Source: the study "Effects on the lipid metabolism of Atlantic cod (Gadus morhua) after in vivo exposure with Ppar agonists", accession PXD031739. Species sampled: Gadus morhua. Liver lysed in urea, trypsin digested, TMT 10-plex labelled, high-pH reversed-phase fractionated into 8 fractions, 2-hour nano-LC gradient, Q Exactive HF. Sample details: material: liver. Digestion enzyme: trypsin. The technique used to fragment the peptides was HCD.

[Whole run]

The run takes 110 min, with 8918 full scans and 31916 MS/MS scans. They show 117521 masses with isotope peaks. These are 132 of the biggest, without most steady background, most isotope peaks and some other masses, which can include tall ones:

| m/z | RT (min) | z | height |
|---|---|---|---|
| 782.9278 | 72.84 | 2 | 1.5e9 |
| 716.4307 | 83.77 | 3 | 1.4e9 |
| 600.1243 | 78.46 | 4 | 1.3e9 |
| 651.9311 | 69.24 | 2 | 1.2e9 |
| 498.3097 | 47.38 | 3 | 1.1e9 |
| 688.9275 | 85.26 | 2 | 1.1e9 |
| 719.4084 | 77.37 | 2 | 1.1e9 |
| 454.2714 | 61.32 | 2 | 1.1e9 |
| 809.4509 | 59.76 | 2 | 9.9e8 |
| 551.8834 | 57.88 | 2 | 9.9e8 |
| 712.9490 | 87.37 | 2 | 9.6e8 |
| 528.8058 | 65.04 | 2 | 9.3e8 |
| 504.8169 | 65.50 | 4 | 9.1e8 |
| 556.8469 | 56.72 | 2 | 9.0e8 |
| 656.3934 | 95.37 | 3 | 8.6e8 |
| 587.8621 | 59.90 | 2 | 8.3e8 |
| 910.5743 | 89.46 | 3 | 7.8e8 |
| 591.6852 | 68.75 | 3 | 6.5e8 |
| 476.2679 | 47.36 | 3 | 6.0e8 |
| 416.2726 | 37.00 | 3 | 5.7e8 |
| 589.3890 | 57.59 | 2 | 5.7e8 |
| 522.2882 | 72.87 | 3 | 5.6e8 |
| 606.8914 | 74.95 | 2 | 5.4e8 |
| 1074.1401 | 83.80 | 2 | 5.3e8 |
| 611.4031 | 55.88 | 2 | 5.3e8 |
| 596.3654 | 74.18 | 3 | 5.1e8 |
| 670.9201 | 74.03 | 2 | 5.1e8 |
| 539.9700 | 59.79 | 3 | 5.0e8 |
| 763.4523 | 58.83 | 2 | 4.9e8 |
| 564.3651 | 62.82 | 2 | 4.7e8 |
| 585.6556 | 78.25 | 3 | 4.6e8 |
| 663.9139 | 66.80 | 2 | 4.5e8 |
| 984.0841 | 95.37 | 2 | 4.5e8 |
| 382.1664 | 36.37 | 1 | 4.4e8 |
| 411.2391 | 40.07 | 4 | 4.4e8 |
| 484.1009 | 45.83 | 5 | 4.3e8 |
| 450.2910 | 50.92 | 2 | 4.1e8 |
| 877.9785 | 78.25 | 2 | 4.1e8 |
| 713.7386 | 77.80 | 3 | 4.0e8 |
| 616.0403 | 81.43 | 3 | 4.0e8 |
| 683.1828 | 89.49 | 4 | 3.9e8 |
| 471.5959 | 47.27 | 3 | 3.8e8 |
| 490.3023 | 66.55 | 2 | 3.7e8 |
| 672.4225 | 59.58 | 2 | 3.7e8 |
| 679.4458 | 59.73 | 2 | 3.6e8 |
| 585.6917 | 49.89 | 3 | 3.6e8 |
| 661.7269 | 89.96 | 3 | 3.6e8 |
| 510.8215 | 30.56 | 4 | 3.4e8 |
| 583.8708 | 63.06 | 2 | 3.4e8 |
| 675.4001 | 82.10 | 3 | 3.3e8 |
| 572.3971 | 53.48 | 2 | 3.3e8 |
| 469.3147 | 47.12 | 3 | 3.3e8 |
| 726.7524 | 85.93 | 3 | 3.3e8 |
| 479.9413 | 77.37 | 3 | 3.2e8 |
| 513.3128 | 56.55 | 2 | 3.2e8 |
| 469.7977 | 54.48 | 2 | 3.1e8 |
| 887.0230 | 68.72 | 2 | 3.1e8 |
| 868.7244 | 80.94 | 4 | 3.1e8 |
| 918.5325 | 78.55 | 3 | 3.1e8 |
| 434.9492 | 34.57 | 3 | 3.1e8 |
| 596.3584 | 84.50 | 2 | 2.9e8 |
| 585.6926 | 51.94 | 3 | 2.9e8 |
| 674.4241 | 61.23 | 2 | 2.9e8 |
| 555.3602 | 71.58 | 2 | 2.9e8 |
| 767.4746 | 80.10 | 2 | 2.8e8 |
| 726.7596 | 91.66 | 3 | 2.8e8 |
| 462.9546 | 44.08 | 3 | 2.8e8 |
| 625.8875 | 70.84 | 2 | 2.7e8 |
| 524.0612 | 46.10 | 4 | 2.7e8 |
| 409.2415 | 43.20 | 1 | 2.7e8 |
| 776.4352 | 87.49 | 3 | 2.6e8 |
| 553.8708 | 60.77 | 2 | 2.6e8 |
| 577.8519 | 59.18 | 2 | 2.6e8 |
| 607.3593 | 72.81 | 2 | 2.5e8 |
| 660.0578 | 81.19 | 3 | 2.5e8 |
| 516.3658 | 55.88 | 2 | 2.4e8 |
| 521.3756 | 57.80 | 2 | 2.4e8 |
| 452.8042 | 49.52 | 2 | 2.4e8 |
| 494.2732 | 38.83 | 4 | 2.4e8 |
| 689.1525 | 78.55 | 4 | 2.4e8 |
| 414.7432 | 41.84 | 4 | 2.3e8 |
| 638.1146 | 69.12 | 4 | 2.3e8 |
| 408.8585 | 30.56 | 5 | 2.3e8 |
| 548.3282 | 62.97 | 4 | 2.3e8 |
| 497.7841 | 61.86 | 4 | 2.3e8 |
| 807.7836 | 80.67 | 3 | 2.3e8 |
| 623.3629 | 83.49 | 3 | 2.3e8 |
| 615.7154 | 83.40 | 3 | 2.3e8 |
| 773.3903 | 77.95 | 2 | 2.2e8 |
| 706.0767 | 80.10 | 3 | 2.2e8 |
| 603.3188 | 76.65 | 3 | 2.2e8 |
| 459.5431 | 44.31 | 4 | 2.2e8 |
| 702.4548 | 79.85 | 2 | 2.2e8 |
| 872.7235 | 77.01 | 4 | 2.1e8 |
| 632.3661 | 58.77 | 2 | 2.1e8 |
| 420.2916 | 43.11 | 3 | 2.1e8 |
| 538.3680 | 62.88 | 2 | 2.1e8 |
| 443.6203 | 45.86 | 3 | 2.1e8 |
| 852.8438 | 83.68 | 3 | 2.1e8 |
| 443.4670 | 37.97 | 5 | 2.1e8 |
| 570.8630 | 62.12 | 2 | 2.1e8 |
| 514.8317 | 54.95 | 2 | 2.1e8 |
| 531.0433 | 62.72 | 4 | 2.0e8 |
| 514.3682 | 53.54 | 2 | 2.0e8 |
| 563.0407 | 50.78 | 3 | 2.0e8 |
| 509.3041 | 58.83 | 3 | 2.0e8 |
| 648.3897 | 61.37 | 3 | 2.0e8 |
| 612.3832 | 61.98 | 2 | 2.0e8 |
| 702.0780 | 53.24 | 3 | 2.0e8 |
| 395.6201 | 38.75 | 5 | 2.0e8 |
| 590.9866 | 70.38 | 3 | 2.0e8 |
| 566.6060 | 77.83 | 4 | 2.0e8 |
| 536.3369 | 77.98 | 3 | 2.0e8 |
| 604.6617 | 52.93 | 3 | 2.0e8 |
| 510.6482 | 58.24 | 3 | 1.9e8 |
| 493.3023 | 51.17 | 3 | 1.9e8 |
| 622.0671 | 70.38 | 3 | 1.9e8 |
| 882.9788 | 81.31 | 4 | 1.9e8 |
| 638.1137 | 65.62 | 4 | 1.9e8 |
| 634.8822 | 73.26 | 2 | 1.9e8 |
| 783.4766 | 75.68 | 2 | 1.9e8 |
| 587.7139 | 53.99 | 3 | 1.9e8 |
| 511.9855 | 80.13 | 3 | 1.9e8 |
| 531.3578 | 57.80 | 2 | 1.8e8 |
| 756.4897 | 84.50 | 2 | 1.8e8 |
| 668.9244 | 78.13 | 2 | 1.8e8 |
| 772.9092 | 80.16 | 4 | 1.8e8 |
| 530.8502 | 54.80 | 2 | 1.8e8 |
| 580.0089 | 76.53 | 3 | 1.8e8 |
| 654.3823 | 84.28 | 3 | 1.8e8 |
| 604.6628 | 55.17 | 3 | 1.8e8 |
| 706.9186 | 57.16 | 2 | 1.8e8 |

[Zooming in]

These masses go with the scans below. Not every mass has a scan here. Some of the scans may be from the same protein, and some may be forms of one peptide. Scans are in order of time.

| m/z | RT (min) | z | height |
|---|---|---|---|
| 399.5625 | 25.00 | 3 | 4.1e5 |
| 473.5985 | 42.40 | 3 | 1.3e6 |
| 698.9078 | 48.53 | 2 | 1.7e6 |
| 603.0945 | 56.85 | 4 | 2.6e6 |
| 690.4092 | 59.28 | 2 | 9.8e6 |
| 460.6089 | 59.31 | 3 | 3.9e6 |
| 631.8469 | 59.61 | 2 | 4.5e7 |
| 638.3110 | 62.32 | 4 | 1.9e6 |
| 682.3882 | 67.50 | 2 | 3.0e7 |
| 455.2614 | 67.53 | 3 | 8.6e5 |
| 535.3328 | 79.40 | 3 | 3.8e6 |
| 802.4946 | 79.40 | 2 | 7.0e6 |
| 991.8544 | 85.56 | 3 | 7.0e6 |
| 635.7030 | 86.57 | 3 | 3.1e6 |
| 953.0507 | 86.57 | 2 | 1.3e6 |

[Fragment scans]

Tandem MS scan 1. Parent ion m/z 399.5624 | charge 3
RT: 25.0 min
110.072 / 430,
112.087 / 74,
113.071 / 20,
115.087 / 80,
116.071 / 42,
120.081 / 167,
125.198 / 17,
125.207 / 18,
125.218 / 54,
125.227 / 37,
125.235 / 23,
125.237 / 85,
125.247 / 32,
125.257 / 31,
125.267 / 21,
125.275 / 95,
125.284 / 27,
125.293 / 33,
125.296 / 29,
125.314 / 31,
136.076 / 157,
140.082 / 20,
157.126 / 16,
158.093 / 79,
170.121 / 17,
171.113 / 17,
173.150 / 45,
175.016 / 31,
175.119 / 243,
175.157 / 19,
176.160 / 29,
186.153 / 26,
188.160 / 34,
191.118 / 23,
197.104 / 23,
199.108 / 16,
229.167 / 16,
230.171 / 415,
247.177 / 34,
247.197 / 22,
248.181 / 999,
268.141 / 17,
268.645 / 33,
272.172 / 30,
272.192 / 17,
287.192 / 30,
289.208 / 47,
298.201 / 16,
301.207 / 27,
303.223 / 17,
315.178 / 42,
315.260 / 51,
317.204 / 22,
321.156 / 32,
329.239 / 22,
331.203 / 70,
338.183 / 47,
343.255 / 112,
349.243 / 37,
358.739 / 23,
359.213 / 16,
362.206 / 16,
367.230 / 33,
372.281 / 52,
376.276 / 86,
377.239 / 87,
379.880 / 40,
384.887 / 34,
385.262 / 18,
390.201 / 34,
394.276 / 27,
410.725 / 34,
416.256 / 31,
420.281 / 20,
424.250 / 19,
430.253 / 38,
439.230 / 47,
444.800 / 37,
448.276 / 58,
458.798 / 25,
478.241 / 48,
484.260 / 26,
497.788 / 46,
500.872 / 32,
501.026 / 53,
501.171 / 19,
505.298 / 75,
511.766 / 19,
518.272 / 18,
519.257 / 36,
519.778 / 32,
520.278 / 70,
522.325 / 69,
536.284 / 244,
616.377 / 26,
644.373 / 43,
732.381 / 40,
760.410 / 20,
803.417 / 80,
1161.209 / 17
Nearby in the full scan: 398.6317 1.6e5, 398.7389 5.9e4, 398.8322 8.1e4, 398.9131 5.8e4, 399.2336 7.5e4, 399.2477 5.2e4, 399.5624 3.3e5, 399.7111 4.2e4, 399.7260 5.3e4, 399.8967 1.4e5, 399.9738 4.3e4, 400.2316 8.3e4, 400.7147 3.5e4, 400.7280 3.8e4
Possible peptides:
* (+229.16)-FAGRPTYR: 99%
Protein: Dimethylglycine dehydrogenase (DMGDH, A0A8C5A398)
Matched peaks:
- 112.087: immonium R-17
- 120.081: immonium F
- 136.076: immonium Y
- 158.093: y1-17
- 175.119: y1
- 230.171: intact tag
- 268.645: y4^2
- 321.156: y2-17
- 331.203: b4^2
- 338.183: y2
- 349.243: a1
- 377.239: b1
- 410.725: y7^2
- 420.281: a2
- 430.253: b6^2
- 439.230: y3
- 448.276: b2
- 505.298: b3
- 518.272: y4-18
- 519.257: y4-17
- 536.284: y4
- 644.373: b4-17
- 732.381: y6-17
- 803.417: y7-17

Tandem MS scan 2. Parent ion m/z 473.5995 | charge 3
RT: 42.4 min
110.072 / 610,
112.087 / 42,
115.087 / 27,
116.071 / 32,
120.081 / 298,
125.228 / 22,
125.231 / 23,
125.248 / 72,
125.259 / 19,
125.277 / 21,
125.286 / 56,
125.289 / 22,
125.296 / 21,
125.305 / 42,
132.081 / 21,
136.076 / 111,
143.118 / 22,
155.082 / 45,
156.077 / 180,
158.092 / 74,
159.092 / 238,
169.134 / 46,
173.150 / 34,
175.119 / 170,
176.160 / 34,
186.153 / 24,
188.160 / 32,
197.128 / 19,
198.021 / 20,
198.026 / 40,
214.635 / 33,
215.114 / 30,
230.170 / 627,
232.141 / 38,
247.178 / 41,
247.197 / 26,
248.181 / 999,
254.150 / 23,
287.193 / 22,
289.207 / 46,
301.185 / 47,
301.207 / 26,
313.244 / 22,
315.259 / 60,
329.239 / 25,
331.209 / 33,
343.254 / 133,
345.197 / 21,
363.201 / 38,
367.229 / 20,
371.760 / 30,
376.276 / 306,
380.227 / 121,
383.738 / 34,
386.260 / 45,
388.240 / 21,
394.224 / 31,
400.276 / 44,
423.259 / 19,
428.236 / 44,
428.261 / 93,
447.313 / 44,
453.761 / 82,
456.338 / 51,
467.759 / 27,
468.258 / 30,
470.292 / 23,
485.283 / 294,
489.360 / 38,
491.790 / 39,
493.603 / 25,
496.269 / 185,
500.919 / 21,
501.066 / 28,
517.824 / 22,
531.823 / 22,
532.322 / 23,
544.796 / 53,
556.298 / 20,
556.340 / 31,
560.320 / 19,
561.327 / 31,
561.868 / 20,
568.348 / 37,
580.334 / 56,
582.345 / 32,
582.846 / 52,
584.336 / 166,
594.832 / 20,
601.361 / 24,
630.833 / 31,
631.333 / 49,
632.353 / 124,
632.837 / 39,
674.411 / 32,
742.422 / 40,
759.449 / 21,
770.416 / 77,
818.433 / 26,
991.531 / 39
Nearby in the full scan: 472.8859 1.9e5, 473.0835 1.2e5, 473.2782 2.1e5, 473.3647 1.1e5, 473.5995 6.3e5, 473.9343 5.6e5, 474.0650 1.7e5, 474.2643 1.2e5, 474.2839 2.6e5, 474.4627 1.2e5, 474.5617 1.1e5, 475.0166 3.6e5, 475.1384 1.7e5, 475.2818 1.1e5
Possible peptides:
* (+229.16)-RTNWFGPVGR: 99%
Protein: Dimethylglycine dehydrogenase (DMGDH, A0A8C5A398)
Matched peaks:
- 112.087: immonium R-17
- 120.081: immonium F
- 158.092: y1-17
- 159.092: immonium W
- 175.119: y1
- 214.635: y4^2
- 215.114: y2-17
- 230.170: intact tag
- 232.141: y2
- 254.150: GPV internal
- 301.185: b3^2
- 331.209: y3
- 394.224: b4^2
- 428.261: y4
- 467.759: b5^2
- 468.258: y5-17
- 470.292: b2-17
- 485.283: y5
- 496.269: b6^2
- 544.796: b7^2
- 584.336: b3-17
- 601.361: b3
- 632.353: y6
- 770.416: b4-17
- 818.433: y7
- 991.531: b6

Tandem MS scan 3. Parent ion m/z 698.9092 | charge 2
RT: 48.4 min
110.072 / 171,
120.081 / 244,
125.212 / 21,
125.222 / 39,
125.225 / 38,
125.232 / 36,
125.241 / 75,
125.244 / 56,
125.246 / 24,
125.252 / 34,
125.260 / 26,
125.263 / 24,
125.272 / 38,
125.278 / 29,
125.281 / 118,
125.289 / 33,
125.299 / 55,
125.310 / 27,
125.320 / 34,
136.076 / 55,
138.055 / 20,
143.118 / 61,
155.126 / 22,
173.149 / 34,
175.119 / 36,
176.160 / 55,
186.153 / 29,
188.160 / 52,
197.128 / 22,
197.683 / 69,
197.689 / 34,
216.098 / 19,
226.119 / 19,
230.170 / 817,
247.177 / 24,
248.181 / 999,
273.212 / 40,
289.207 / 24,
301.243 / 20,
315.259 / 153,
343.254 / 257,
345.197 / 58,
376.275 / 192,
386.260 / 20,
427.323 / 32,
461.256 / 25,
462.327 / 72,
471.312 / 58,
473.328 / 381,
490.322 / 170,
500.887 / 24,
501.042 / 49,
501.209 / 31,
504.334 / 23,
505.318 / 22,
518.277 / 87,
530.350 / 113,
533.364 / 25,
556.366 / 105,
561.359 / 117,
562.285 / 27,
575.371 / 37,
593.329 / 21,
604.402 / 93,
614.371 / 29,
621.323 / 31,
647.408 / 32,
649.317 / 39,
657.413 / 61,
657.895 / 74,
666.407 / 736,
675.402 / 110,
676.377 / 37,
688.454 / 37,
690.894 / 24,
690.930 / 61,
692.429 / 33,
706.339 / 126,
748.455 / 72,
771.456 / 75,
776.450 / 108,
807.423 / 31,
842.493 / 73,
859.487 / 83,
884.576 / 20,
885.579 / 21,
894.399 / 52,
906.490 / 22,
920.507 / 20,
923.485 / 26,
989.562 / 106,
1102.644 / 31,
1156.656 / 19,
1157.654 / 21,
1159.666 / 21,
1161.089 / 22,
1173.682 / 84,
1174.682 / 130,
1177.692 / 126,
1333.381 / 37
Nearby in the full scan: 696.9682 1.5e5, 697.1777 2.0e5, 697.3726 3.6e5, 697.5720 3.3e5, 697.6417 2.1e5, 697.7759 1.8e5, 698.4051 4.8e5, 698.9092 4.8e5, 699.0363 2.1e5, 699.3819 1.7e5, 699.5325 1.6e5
Possible peptides:
* (+229.16)-LFANTM(+15.99)PK(+229.16) isolated at M+1: 99%
Protein: Dimethylglycine dehydrogenase (DMGDH, A0A8C5A398)
Matched peaks:
- 120.081: immonium F
- 230.170: intact tag
- 315.259: a1
- 343.254: b1
- 376.275: y1
- 462.327: a2
- 473.328: y2
- 490.322: b2
- 518.277: y7-18^2
- 533.364: a3
- 556.366: y3-64
- 561.359: b3
- 647.408: a4
- 657.413: y4-64
- 666.407: precursor-64^2
- 675.402: b4
- 748.455: a5
- 771.456: y5-64
- 776.450: b5
- 842.493: y6-64
- 859.487: b6-64
- 906.490: y6
- 923.485: b6
- 989.562: y7-64

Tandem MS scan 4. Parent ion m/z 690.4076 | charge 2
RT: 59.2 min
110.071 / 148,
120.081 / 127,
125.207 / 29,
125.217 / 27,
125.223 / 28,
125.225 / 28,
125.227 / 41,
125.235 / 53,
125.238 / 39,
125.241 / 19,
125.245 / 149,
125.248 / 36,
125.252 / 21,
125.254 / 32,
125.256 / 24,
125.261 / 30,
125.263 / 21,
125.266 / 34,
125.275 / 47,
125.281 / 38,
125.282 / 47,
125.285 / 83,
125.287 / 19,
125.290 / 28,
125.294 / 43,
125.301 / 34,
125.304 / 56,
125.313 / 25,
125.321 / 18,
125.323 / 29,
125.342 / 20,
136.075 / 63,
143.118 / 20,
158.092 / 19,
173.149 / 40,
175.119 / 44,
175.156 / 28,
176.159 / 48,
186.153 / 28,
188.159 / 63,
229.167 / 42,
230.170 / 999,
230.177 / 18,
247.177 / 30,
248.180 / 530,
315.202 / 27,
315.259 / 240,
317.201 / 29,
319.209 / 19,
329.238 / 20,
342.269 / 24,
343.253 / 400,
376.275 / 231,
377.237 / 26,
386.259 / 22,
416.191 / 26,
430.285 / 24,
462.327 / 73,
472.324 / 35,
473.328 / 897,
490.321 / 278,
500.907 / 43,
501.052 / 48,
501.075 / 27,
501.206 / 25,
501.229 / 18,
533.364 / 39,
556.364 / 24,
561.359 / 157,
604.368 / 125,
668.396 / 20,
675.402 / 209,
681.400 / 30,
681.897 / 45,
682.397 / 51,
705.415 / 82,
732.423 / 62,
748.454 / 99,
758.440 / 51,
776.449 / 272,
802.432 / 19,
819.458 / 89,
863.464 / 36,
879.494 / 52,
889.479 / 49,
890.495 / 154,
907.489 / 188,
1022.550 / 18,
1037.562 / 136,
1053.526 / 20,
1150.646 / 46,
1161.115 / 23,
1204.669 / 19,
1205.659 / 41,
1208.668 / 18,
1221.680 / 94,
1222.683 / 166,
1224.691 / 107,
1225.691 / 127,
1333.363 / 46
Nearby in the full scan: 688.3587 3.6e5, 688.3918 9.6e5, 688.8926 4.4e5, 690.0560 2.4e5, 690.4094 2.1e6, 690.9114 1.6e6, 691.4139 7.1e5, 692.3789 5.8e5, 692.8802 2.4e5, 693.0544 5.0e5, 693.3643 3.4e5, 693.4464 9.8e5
Possible peptides:
* (+229.16)-LFANTMPK(+229.16): 99%
Protein: Dimethylglycine dehydrogenase (DMGDH, A0A8C5A398)
Matched peaks:
- 120.081: immonium F
- 230.170: intact tag
- 315.259: a1
- 343.253: b1
- 376.275: y1
- 462.327: a2
- 473.328: y2
- 490.321: b2
- 533.364: a3
- 561.359: b3
- 604.368: y3
- 675.402: b4
- 681.400: precursor-18^2
- 681.897: precursor-17^2
- 682.397: precursor-17^2 M+1
- 705.415: y4
- 748.454: a5
- 758.440: b5-18
- 776.449: b5
- 802.432: y5-17
- 819.458: y5
- 879.494: a6
- 889.479: b6-18
- 890.495: y6
- 907.489: b6
- 1037.562: y7

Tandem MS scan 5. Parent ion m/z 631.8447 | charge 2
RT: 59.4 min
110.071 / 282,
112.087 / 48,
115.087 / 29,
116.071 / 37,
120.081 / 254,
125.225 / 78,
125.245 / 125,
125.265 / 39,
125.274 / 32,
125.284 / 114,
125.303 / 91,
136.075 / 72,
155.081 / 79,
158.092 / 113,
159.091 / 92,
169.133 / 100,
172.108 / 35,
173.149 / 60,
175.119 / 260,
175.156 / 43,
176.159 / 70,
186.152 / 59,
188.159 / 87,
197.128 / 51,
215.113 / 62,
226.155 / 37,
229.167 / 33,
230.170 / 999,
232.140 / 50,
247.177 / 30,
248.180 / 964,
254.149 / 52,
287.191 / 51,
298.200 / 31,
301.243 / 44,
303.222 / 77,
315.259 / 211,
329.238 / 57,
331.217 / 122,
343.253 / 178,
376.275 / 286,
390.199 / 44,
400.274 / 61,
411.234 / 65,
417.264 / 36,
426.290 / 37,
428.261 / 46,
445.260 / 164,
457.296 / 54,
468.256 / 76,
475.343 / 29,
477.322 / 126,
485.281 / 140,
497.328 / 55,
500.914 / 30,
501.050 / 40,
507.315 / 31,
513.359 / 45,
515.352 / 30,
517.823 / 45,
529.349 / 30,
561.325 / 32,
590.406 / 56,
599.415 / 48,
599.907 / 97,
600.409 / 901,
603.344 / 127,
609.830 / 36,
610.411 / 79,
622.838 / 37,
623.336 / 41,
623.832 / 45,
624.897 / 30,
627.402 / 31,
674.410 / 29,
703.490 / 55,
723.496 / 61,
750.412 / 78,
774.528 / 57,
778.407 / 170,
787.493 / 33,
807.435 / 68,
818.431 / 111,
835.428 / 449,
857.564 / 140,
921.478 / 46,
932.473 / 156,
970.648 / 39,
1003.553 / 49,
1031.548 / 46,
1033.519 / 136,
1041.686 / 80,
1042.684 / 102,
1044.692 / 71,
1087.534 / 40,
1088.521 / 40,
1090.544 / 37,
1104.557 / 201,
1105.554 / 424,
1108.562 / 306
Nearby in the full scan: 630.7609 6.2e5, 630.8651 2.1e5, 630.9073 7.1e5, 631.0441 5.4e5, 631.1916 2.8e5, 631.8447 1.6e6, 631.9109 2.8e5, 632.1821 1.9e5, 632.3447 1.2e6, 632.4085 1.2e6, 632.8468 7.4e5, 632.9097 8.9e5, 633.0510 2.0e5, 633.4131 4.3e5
Compared with scan 2, the neutral mass is about 156.10 Da lighter. The peaks in common include scan 2's y1, y2, y4, y5 and y7. Shifted by that mass: scan 2's b3 to 445.260 (b2 here), b6 to 835.428 (b5 here).
Possible peptides:
* (+229.16)-TNWFGPVGR: 99%
Protein: Dimethylglycine dehydrogenase (DMGDH, A0A8C5A398)
Matched peaks:
- 112.087: immonium R-17
- 120.081: immonium F
- 158.092: y1-17
- 159.091: immonium W
- 175.119: y1
- 215.113: y2-17
- 230.170: intact tag
- 232.140: y2
- 254.149: GPV internal
- 303.222: a1
- 331.217: b1
- 411.234: y4-17
- 417.264: a2
- 428.261: y4
- 445.260: b2
- 468.256: y5-17
- 485.281: y5
- 603.344: a3
- 622.838: precursor-18^2
- 623.336: precursor-17^2
- 623.832: precursor-17^2 M+1
- 750.412: a4
- 778.407: b4
- 807.435: a5
- 818.431: y7
- 835.428: b5
- 932.473: b6
- 1003.553: a7
- 1031.548: b7

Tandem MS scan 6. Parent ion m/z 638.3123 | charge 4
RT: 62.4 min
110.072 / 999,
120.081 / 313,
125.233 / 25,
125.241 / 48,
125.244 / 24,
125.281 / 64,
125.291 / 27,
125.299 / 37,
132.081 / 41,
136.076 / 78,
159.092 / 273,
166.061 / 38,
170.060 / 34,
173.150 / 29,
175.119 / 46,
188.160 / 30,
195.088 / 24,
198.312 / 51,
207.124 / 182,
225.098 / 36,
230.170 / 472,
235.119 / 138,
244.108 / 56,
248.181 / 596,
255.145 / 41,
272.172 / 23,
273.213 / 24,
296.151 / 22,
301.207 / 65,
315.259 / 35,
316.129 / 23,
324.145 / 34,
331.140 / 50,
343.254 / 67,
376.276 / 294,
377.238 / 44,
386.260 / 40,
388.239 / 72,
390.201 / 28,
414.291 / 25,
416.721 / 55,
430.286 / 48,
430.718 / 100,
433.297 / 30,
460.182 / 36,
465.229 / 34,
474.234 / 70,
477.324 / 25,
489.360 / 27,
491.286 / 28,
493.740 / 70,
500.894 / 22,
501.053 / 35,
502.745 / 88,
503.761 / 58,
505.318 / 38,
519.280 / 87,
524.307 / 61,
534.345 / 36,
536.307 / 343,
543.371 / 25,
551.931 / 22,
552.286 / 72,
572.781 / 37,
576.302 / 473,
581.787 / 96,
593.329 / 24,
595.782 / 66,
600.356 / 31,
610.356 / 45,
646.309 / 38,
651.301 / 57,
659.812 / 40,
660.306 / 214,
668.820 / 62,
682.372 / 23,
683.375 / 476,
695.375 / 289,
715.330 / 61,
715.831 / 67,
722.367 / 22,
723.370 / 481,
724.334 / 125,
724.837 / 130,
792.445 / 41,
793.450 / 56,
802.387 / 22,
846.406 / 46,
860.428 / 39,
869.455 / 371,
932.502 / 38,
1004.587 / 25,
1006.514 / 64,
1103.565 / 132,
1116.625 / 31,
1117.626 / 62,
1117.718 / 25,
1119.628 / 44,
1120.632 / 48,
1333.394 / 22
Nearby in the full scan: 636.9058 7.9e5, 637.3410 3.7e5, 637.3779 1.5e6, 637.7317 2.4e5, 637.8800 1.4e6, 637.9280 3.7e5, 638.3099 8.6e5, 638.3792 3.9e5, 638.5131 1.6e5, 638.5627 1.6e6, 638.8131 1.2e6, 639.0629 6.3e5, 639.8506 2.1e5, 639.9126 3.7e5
Possible peptides:
* (+229.16)-ASMGFHSGWEQPHWFC(+57.02)K(+229.16): 99%
Protein: Dimethylglycine dehydrogenase (DMGDH, A0A8C5A398)
Matched peaks:
- 110.072: immonium H
- 120.081: immonium F
- 159.092: immonium W
- 207.124: PH-28 internal
- 225.098: HS internal
- 230.170: intact tag
- 235.119: PH internal
- 244.108: GW internal
- 273.213: a1
- 296.151: HW-28 internal
- 301.207: b1
- 316.129: WE internal
- 324.145: HW internal
- 331.140: SGW internal
- 376.276: y1
- 388.239: b2
- 430.718: b6^2
- 460.182: SGWE internal
- 465.229: b7-18^2
- 474.234: b7^2
- 491.286: a3
- 493.740: b8-18^2
- 502.745: b8^2
- 503.761: y5^2
- 519.280: b3
- 536.307: y2
- 552.286: y6^2
- 576.302: b4
- 595.782: b9^2
- 651.301: b10-18^2
- 660.306: b10^2
- 683.375: y3
- 695.375: a5
- 715.330: b11-18^2
- 715.831: b11-18^2 M+1
- 723.370: b5
- 724.334: b11^2
- 724.837: b11^2 M+1
- 802.387: y10^2
- 860.428: b6
- 869.455: y4
- 1006.514: y5
- 1103.565: y6

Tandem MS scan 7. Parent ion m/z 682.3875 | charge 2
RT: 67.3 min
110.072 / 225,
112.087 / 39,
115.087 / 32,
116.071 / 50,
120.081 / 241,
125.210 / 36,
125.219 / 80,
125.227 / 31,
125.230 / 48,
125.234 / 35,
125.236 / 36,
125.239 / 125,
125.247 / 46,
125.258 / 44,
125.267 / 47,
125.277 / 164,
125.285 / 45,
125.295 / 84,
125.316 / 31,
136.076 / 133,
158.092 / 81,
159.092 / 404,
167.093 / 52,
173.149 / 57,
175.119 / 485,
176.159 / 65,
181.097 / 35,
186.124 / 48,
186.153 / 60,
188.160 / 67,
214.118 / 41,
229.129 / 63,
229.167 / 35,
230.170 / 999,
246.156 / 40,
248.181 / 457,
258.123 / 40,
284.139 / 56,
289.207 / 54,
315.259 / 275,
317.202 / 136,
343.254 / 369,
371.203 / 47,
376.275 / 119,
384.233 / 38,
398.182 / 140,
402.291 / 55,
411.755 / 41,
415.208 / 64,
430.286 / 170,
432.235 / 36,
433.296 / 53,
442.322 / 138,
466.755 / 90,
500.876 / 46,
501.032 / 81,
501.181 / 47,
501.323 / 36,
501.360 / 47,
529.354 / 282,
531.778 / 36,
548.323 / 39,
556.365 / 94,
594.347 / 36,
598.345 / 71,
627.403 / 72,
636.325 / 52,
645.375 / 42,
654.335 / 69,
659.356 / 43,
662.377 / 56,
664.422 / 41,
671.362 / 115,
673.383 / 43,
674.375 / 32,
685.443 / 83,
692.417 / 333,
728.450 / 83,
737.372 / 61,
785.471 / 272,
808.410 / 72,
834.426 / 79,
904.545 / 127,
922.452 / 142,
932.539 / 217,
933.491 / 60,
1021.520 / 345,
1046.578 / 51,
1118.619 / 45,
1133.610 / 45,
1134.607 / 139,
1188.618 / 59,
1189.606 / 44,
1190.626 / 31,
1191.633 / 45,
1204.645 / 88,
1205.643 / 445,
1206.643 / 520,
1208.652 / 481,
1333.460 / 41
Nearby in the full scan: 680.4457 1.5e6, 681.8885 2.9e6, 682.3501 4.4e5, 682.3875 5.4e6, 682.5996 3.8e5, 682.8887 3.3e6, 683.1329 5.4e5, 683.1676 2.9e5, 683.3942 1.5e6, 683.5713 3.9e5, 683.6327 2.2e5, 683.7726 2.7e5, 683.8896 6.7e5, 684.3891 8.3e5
Possible peptides:
* (+229.16)-IVNATGFWAR: 99%
Protein: Dimethylglycine dehydrogenase (DMGDH, A0A8C5A398)
Matched peaks:
- 112.087: immonium R-17
- 120.081: immonium F
- 158.092: y1-17
- 159.092: immonium W
- 175.119: y1
- 229.129: y2-17
- 230.170: intact tag
- 246.156: y2
- 315.259: a1
- 343.254: b1
- 415.208: y3-17
- 432.235: y3
- 442.322: b2
- 556.365: b3
- 627.403: b4
- 636.325: y5
- 673.383: precursor-18^2
- 728.450: b5
- 737.372: y6
- 785.471: b6
- 808.410: y7
- 904.545: a7
- 922.452: y8
- 932.539: b7
- 1021.520: y9
- 1118.619: b8

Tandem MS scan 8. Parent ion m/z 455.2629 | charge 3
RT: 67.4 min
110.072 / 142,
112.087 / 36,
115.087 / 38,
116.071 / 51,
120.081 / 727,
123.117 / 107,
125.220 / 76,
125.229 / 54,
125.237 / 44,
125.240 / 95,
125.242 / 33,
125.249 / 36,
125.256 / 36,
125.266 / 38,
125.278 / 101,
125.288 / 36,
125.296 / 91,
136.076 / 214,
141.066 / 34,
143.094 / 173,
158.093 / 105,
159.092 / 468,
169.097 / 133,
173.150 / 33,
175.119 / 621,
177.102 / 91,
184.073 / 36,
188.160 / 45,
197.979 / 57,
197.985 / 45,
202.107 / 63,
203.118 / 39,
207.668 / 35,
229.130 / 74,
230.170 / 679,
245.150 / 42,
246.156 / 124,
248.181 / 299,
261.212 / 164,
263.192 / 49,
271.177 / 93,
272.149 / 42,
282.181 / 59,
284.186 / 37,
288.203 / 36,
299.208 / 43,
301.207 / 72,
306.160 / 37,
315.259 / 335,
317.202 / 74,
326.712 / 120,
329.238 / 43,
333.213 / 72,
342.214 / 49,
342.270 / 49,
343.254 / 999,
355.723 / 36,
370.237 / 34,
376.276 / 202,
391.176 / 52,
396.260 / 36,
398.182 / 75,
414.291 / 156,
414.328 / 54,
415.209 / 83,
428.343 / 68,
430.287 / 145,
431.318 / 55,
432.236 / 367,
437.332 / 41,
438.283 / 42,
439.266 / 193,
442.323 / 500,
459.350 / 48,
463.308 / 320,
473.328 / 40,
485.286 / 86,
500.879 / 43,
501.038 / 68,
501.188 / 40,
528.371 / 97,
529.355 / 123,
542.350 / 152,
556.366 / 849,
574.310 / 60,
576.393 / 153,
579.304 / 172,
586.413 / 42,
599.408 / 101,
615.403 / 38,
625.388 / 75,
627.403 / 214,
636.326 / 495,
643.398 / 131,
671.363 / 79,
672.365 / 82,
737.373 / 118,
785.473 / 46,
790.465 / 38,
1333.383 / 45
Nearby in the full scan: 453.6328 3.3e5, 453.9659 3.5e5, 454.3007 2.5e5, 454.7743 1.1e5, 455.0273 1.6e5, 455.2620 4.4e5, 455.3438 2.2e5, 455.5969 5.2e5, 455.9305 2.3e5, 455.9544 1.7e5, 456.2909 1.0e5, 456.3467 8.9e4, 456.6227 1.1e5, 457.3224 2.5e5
The same neutral mass as scan 7, in a different charge state and at about the same time. The peaks in common include that scan's b3, b4, b6, y1, y2, y3, y5 and y6.
Possible peptides:
* (+229.16)-IVNATGFWAR: 99%
Protein: Dimethylglycine dehydrogenase (DMGDH, A0A8C5A398)
Matched peaks:
- 112.087: immonium R-17
- 120.081: immonium F
- 158.093: y1-17
- 159.092: immonium W
- 175.119: y1
- 229.130: y2-17
- 230.170: intact tag
- 246.156: y2
- 315.259: a1
- 343.254: b1
- 391.176: GFW internal
- 414.328: a2
- 415.209: y3-17
- 432.236: y3
- 442.323: b2
- 528.371: a3
- 556.366: b3
- 579.304: y4
- 599.408: a4
- 627.403: b4
- 636.326: y5
- 737.373: y6
- 785.473: b6

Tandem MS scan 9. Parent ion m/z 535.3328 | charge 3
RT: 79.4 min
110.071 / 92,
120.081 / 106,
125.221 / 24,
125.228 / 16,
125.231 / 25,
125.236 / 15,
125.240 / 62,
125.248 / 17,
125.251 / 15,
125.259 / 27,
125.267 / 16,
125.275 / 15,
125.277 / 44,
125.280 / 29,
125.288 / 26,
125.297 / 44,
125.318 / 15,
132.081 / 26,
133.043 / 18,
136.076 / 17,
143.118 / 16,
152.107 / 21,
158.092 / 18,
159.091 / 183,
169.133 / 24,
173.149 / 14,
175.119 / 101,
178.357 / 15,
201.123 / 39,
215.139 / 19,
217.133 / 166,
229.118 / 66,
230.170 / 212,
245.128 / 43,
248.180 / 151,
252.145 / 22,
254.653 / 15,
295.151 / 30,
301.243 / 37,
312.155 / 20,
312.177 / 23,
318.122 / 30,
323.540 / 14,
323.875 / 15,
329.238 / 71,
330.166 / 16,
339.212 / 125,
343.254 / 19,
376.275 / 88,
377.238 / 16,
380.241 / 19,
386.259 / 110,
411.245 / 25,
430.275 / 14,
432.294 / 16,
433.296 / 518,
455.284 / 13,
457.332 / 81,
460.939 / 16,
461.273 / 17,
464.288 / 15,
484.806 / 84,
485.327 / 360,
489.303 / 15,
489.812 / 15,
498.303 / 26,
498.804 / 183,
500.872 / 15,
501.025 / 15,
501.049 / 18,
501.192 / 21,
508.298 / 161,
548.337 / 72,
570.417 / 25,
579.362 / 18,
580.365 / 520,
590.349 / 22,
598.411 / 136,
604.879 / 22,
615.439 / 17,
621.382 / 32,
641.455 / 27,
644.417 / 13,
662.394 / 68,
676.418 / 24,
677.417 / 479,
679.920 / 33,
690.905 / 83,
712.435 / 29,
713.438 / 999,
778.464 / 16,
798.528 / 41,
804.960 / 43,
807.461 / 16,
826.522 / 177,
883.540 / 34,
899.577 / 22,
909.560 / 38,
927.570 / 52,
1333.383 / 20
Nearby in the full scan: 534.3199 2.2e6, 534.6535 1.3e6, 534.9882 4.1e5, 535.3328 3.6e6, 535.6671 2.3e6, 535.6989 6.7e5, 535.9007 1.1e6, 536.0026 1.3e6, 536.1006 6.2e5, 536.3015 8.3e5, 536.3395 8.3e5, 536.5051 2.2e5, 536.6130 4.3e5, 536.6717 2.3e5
Possible peptides:
* (+229.16)-VGVIDLTPFGK(+229.16): 99%
Protein: Dimethylglycine dehydrogenase (DMGDH, A0A8C5A398)
Matched peaks:
- 120.081: immonium F
- 201.123: ID-28 internal
- 215.139: LT internal
- 217.133: PF-28 internal
- 229.118: ID internal
- 230.170: intact tag
- 245.128: PF internal
- 301.243: a1
- 312.155: DLT-18 internal
- 329.238: b1
- 330.166: DLT internal
- 339.212: y4^2
- 376.275: y1
- 386.259: b2
- 433.296: y2
- 457.332: a3
- 485.327: b3
- 570.417: a4
- 580.365: y3
- 598.411: b4
- 677.417: y4
- 713.438: b5
- 778.464: y5
- 798.528: a6
- 826.522: b6
- 899.577: a7
- 909.560: b7-18
- 927.570: b7

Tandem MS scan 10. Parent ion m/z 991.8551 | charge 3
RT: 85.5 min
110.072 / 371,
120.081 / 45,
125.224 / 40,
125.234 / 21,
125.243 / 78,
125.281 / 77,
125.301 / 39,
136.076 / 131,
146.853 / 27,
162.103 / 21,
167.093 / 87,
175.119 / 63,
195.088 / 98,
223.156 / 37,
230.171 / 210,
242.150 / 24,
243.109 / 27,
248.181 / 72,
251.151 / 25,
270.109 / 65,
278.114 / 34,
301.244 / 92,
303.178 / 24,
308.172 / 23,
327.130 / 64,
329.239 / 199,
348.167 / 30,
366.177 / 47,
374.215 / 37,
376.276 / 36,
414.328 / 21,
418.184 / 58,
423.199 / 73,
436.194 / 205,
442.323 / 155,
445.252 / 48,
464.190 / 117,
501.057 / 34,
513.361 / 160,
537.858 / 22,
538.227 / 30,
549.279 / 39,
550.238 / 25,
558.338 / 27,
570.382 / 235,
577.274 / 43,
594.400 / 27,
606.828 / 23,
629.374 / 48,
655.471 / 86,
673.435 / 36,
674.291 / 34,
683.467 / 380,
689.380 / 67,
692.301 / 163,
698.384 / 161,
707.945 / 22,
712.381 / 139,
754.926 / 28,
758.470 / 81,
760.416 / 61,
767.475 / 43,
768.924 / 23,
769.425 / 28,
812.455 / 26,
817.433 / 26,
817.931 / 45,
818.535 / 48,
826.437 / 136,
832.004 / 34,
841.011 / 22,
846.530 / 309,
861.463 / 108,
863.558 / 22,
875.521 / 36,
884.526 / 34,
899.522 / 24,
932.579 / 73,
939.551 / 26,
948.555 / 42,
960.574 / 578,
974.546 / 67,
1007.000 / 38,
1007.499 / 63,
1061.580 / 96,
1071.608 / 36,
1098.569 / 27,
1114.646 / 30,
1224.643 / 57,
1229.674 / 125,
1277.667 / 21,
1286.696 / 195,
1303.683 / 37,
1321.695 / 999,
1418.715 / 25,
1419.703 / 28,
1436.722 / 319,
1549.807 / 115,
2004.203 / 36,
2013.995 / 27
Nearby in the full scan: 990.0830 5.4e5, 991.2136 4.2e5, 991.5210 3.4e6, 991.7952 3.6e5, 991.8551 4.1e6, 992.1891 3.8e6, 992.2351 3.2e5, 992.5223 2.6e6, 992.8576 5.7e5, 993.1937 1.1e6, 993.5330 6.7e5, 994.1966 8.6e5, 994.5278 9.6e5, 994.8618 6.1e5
Possible peptides:
* (+229.16)-VLAGLYNPGDGHIDPYSLTMALAAGAR isolated at M+1: 99%
Protein: Dimethylglycine dehydrogenase (DMGDH, A0A8C5A398)
Matched peaks:
- 110.072: immonium H
- 136.076: immonium Y
- 167.093: GH-28 internal
- 175.119: y1
- 195.088: GH internal
- 223.156: HI-28 internal
- 230.171: intact tag
- 242.150: LAG internal
- 251.151: HI internal
- 270.109: PGD internal
- 278.114: YN internal
- 301.244: a1
- 303.178: y3
- 308.172: GHI internal
- 327.130: PGDG internal
- 329.239: b1
- 366.177: HID internal
- 374.215: y4
- 414.328: a2
- 423.199: DGHI internal
- 442.323: b2
- 445.252: y5
- 464.190: PGDGH internal
- 513.361: b3
- 558.338: y6
- 570.382: b4
- 577.274: PGDGHI internal
- 629.374: y7
- 655.471: a5
- 683.467: b5
- 712.381: b12^2
- 760.416: y8
- 768.924: b13^2
- 769.425: b13^2 M+1
- 817.433: b14-18^2
- 817.931: b14-17^2
- 818.535: a6
- 826.437: b14^2
- 846.530: b6
- 861.463: y9
- 932.579: a7
- 960.574: b7
- 974.546: y10
- 1007.000: y20^2
- 1007.499: y20^2 M+1
- 1061.580: y11
- 1098.569: b19-17^2
- 1114.646: b9
- 1224.643: y12
- 1229.674: b10
- 1286.696: b11
- 1303.683: y13-18
- 1321.695: y13
- 1418.715: y14-18
- 1419.703: y14-17
- 1436.722: y14
- 1549.807: y15

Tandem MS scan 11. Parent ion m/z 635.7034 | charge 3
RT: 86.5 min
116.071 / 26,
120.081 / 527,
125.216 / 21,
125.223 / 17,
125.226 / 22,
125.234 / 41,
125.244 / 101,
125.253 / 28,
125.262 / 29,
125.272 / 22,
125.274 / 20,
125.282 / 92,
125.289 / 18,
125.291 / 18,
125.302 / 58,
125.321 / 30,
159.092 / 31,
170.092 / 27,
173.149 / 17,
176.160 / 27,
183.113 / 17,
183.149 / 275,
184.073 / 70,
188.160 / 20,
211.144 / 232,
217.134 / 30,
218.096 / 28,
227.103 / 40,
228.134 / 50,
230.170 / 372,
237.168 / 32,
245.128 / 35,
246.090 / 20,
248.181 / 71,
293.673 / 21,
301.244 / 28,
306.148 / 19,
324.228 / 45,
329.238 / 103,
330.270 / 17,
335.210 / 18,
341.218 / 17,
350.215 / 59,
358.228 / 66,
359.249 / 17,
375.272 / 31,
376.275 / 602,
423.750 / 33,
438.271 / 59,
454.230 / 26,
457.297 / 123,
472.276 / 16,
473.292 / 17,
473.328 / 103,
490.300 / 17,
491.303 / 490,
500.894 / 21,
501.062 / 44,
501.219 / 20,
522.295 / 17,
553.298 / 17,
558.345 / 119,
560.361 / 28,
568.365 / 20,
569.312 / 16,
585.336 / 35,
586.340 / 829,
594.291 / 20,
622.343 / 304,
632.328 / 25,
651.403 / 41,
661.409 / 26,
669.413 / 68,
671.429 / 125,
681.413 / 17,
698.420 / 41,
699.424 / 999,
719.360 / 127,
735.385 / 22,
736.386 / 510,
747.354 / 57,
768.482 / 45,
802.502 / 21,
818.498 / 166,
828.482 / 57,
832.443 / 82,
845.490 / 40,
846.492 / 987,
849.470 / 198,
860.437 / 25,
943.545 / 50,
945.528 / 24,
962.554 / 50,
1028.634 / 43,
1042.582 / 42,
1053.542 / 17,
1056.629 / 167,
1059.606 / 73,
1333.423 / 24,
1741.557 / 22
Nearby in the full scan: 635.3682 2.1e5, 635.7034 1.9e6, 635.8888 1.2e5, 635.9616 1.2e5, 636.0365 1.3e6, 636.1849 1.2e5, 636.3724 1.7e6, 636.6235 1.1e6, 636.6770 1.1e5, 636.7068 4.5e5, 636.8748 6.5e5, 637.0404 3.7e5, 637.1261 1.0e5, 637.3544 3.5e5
Possible peptides:
* (+229.16)-VQELFPLLNMDK(+229.16): 99%
Protein: Dimethylglycine dehydrogenase (DMGDH, A0A8C5A398)
Matched peaks:
- 120.081: immonium F
- 183.149: PL-28 internal
- 211.144: PL internal
- 217.134: FP-28 internal
- 218.096: NM-28 internal
- 228.134: LN internal
- 230.170: intact tag
- 245.128: FP internal
- 246.090: NM internal
- 301.244: a1
- 324.228: PLL internal
- 329.238: b1
- 341.218: LLN internal
- 359.249: y1-17
- 376.275: y1
- 438.271: PLLN internal
- 457.297: b2
- 473.292: y2-18
- 491.303: y2
- 558.345: a3
- 569.312: b3-17
- 586.340: b3
- 622.343: y3
- 671.429: a4
- 681.413: b4-18
- 699.424: b4
- 719.360: y4-17
- 736.386: y4
- 818.498: a5
- 828.482: b5-18
- 832.443: y5-17
- 846.492: b5
- 849.470: y5
- 943.545: b6
- 945.528: y6-17
- 962.554: y6
- 1028.634: a7
- 1042.582: y7-17
- 1056.629: b7
- 1059.606: y7

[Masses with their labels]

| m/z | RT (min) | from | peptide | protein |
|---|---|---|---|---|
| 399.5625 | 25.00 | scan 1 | (+229.16)-FAGRPTYR | DMGDH |
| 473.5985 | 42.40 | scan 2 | (+229.16)-RTNWFGPVGR | DMGDH |
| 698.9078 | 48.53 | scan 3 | (+229.16)-LFANTM(+15.99)PK(+229.16) isolated at M+1 | DMGDH |
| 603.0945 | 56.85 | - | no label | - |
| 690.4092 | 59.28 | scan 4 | (+229.16)-LFANTMPK(+229.16) | DMGDH |
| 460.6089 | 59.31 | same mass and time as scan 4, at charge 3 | (+229.16)-LFANTMPK(+229.16) | DMGDH |
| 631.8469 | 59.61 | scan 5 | (+229.16)-TNWFGPVGR | DMGDH |
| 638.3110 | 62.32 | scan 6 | (+229.16)-ASMGFHSGWEQPHWFC(+57.02)K(+229.16) | DMGDH |
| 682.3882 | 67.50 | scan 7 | (+229.16)-IVNATGFWAR | DMGDH |
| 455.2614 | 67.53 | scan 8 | (+229.16)-IVNATGFWAR | DMGDH |
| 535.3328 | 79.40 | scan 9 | (+229.16)-VGVIDLTPFGK(+229.16) | DMGDH |
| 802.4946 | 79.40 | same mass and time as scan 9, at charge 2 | (+229.16)-VGVIDLTPFGK(+229.16) | DMGDH |
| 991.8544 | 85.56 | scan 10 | (+229.16)-VLAGLYNPGDGHIDPYSLTMALAAGAR isolated at M+1 | DMGDH |
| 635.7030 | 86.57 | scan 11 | (+229.16)-VQELFPLLNMDK(+229.16) | DMGDH |
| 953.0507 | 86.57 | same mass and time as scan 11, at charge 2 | (+229.16)-VQELFPLLNMDK(+229.16) | DMGDH |

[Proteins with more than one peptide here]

- Scans 1, 2, 3, 4, 5, 6, 7, 8, 9, 10 and 11: 9 peptides of Dimethylglycine dehydrogenase (DMGDH, A0A8C5A398). These scans cover residues 173-211, 248-257, 467-474, 486-502, 515-524, 533-543 and 558-565 of its 869 residues.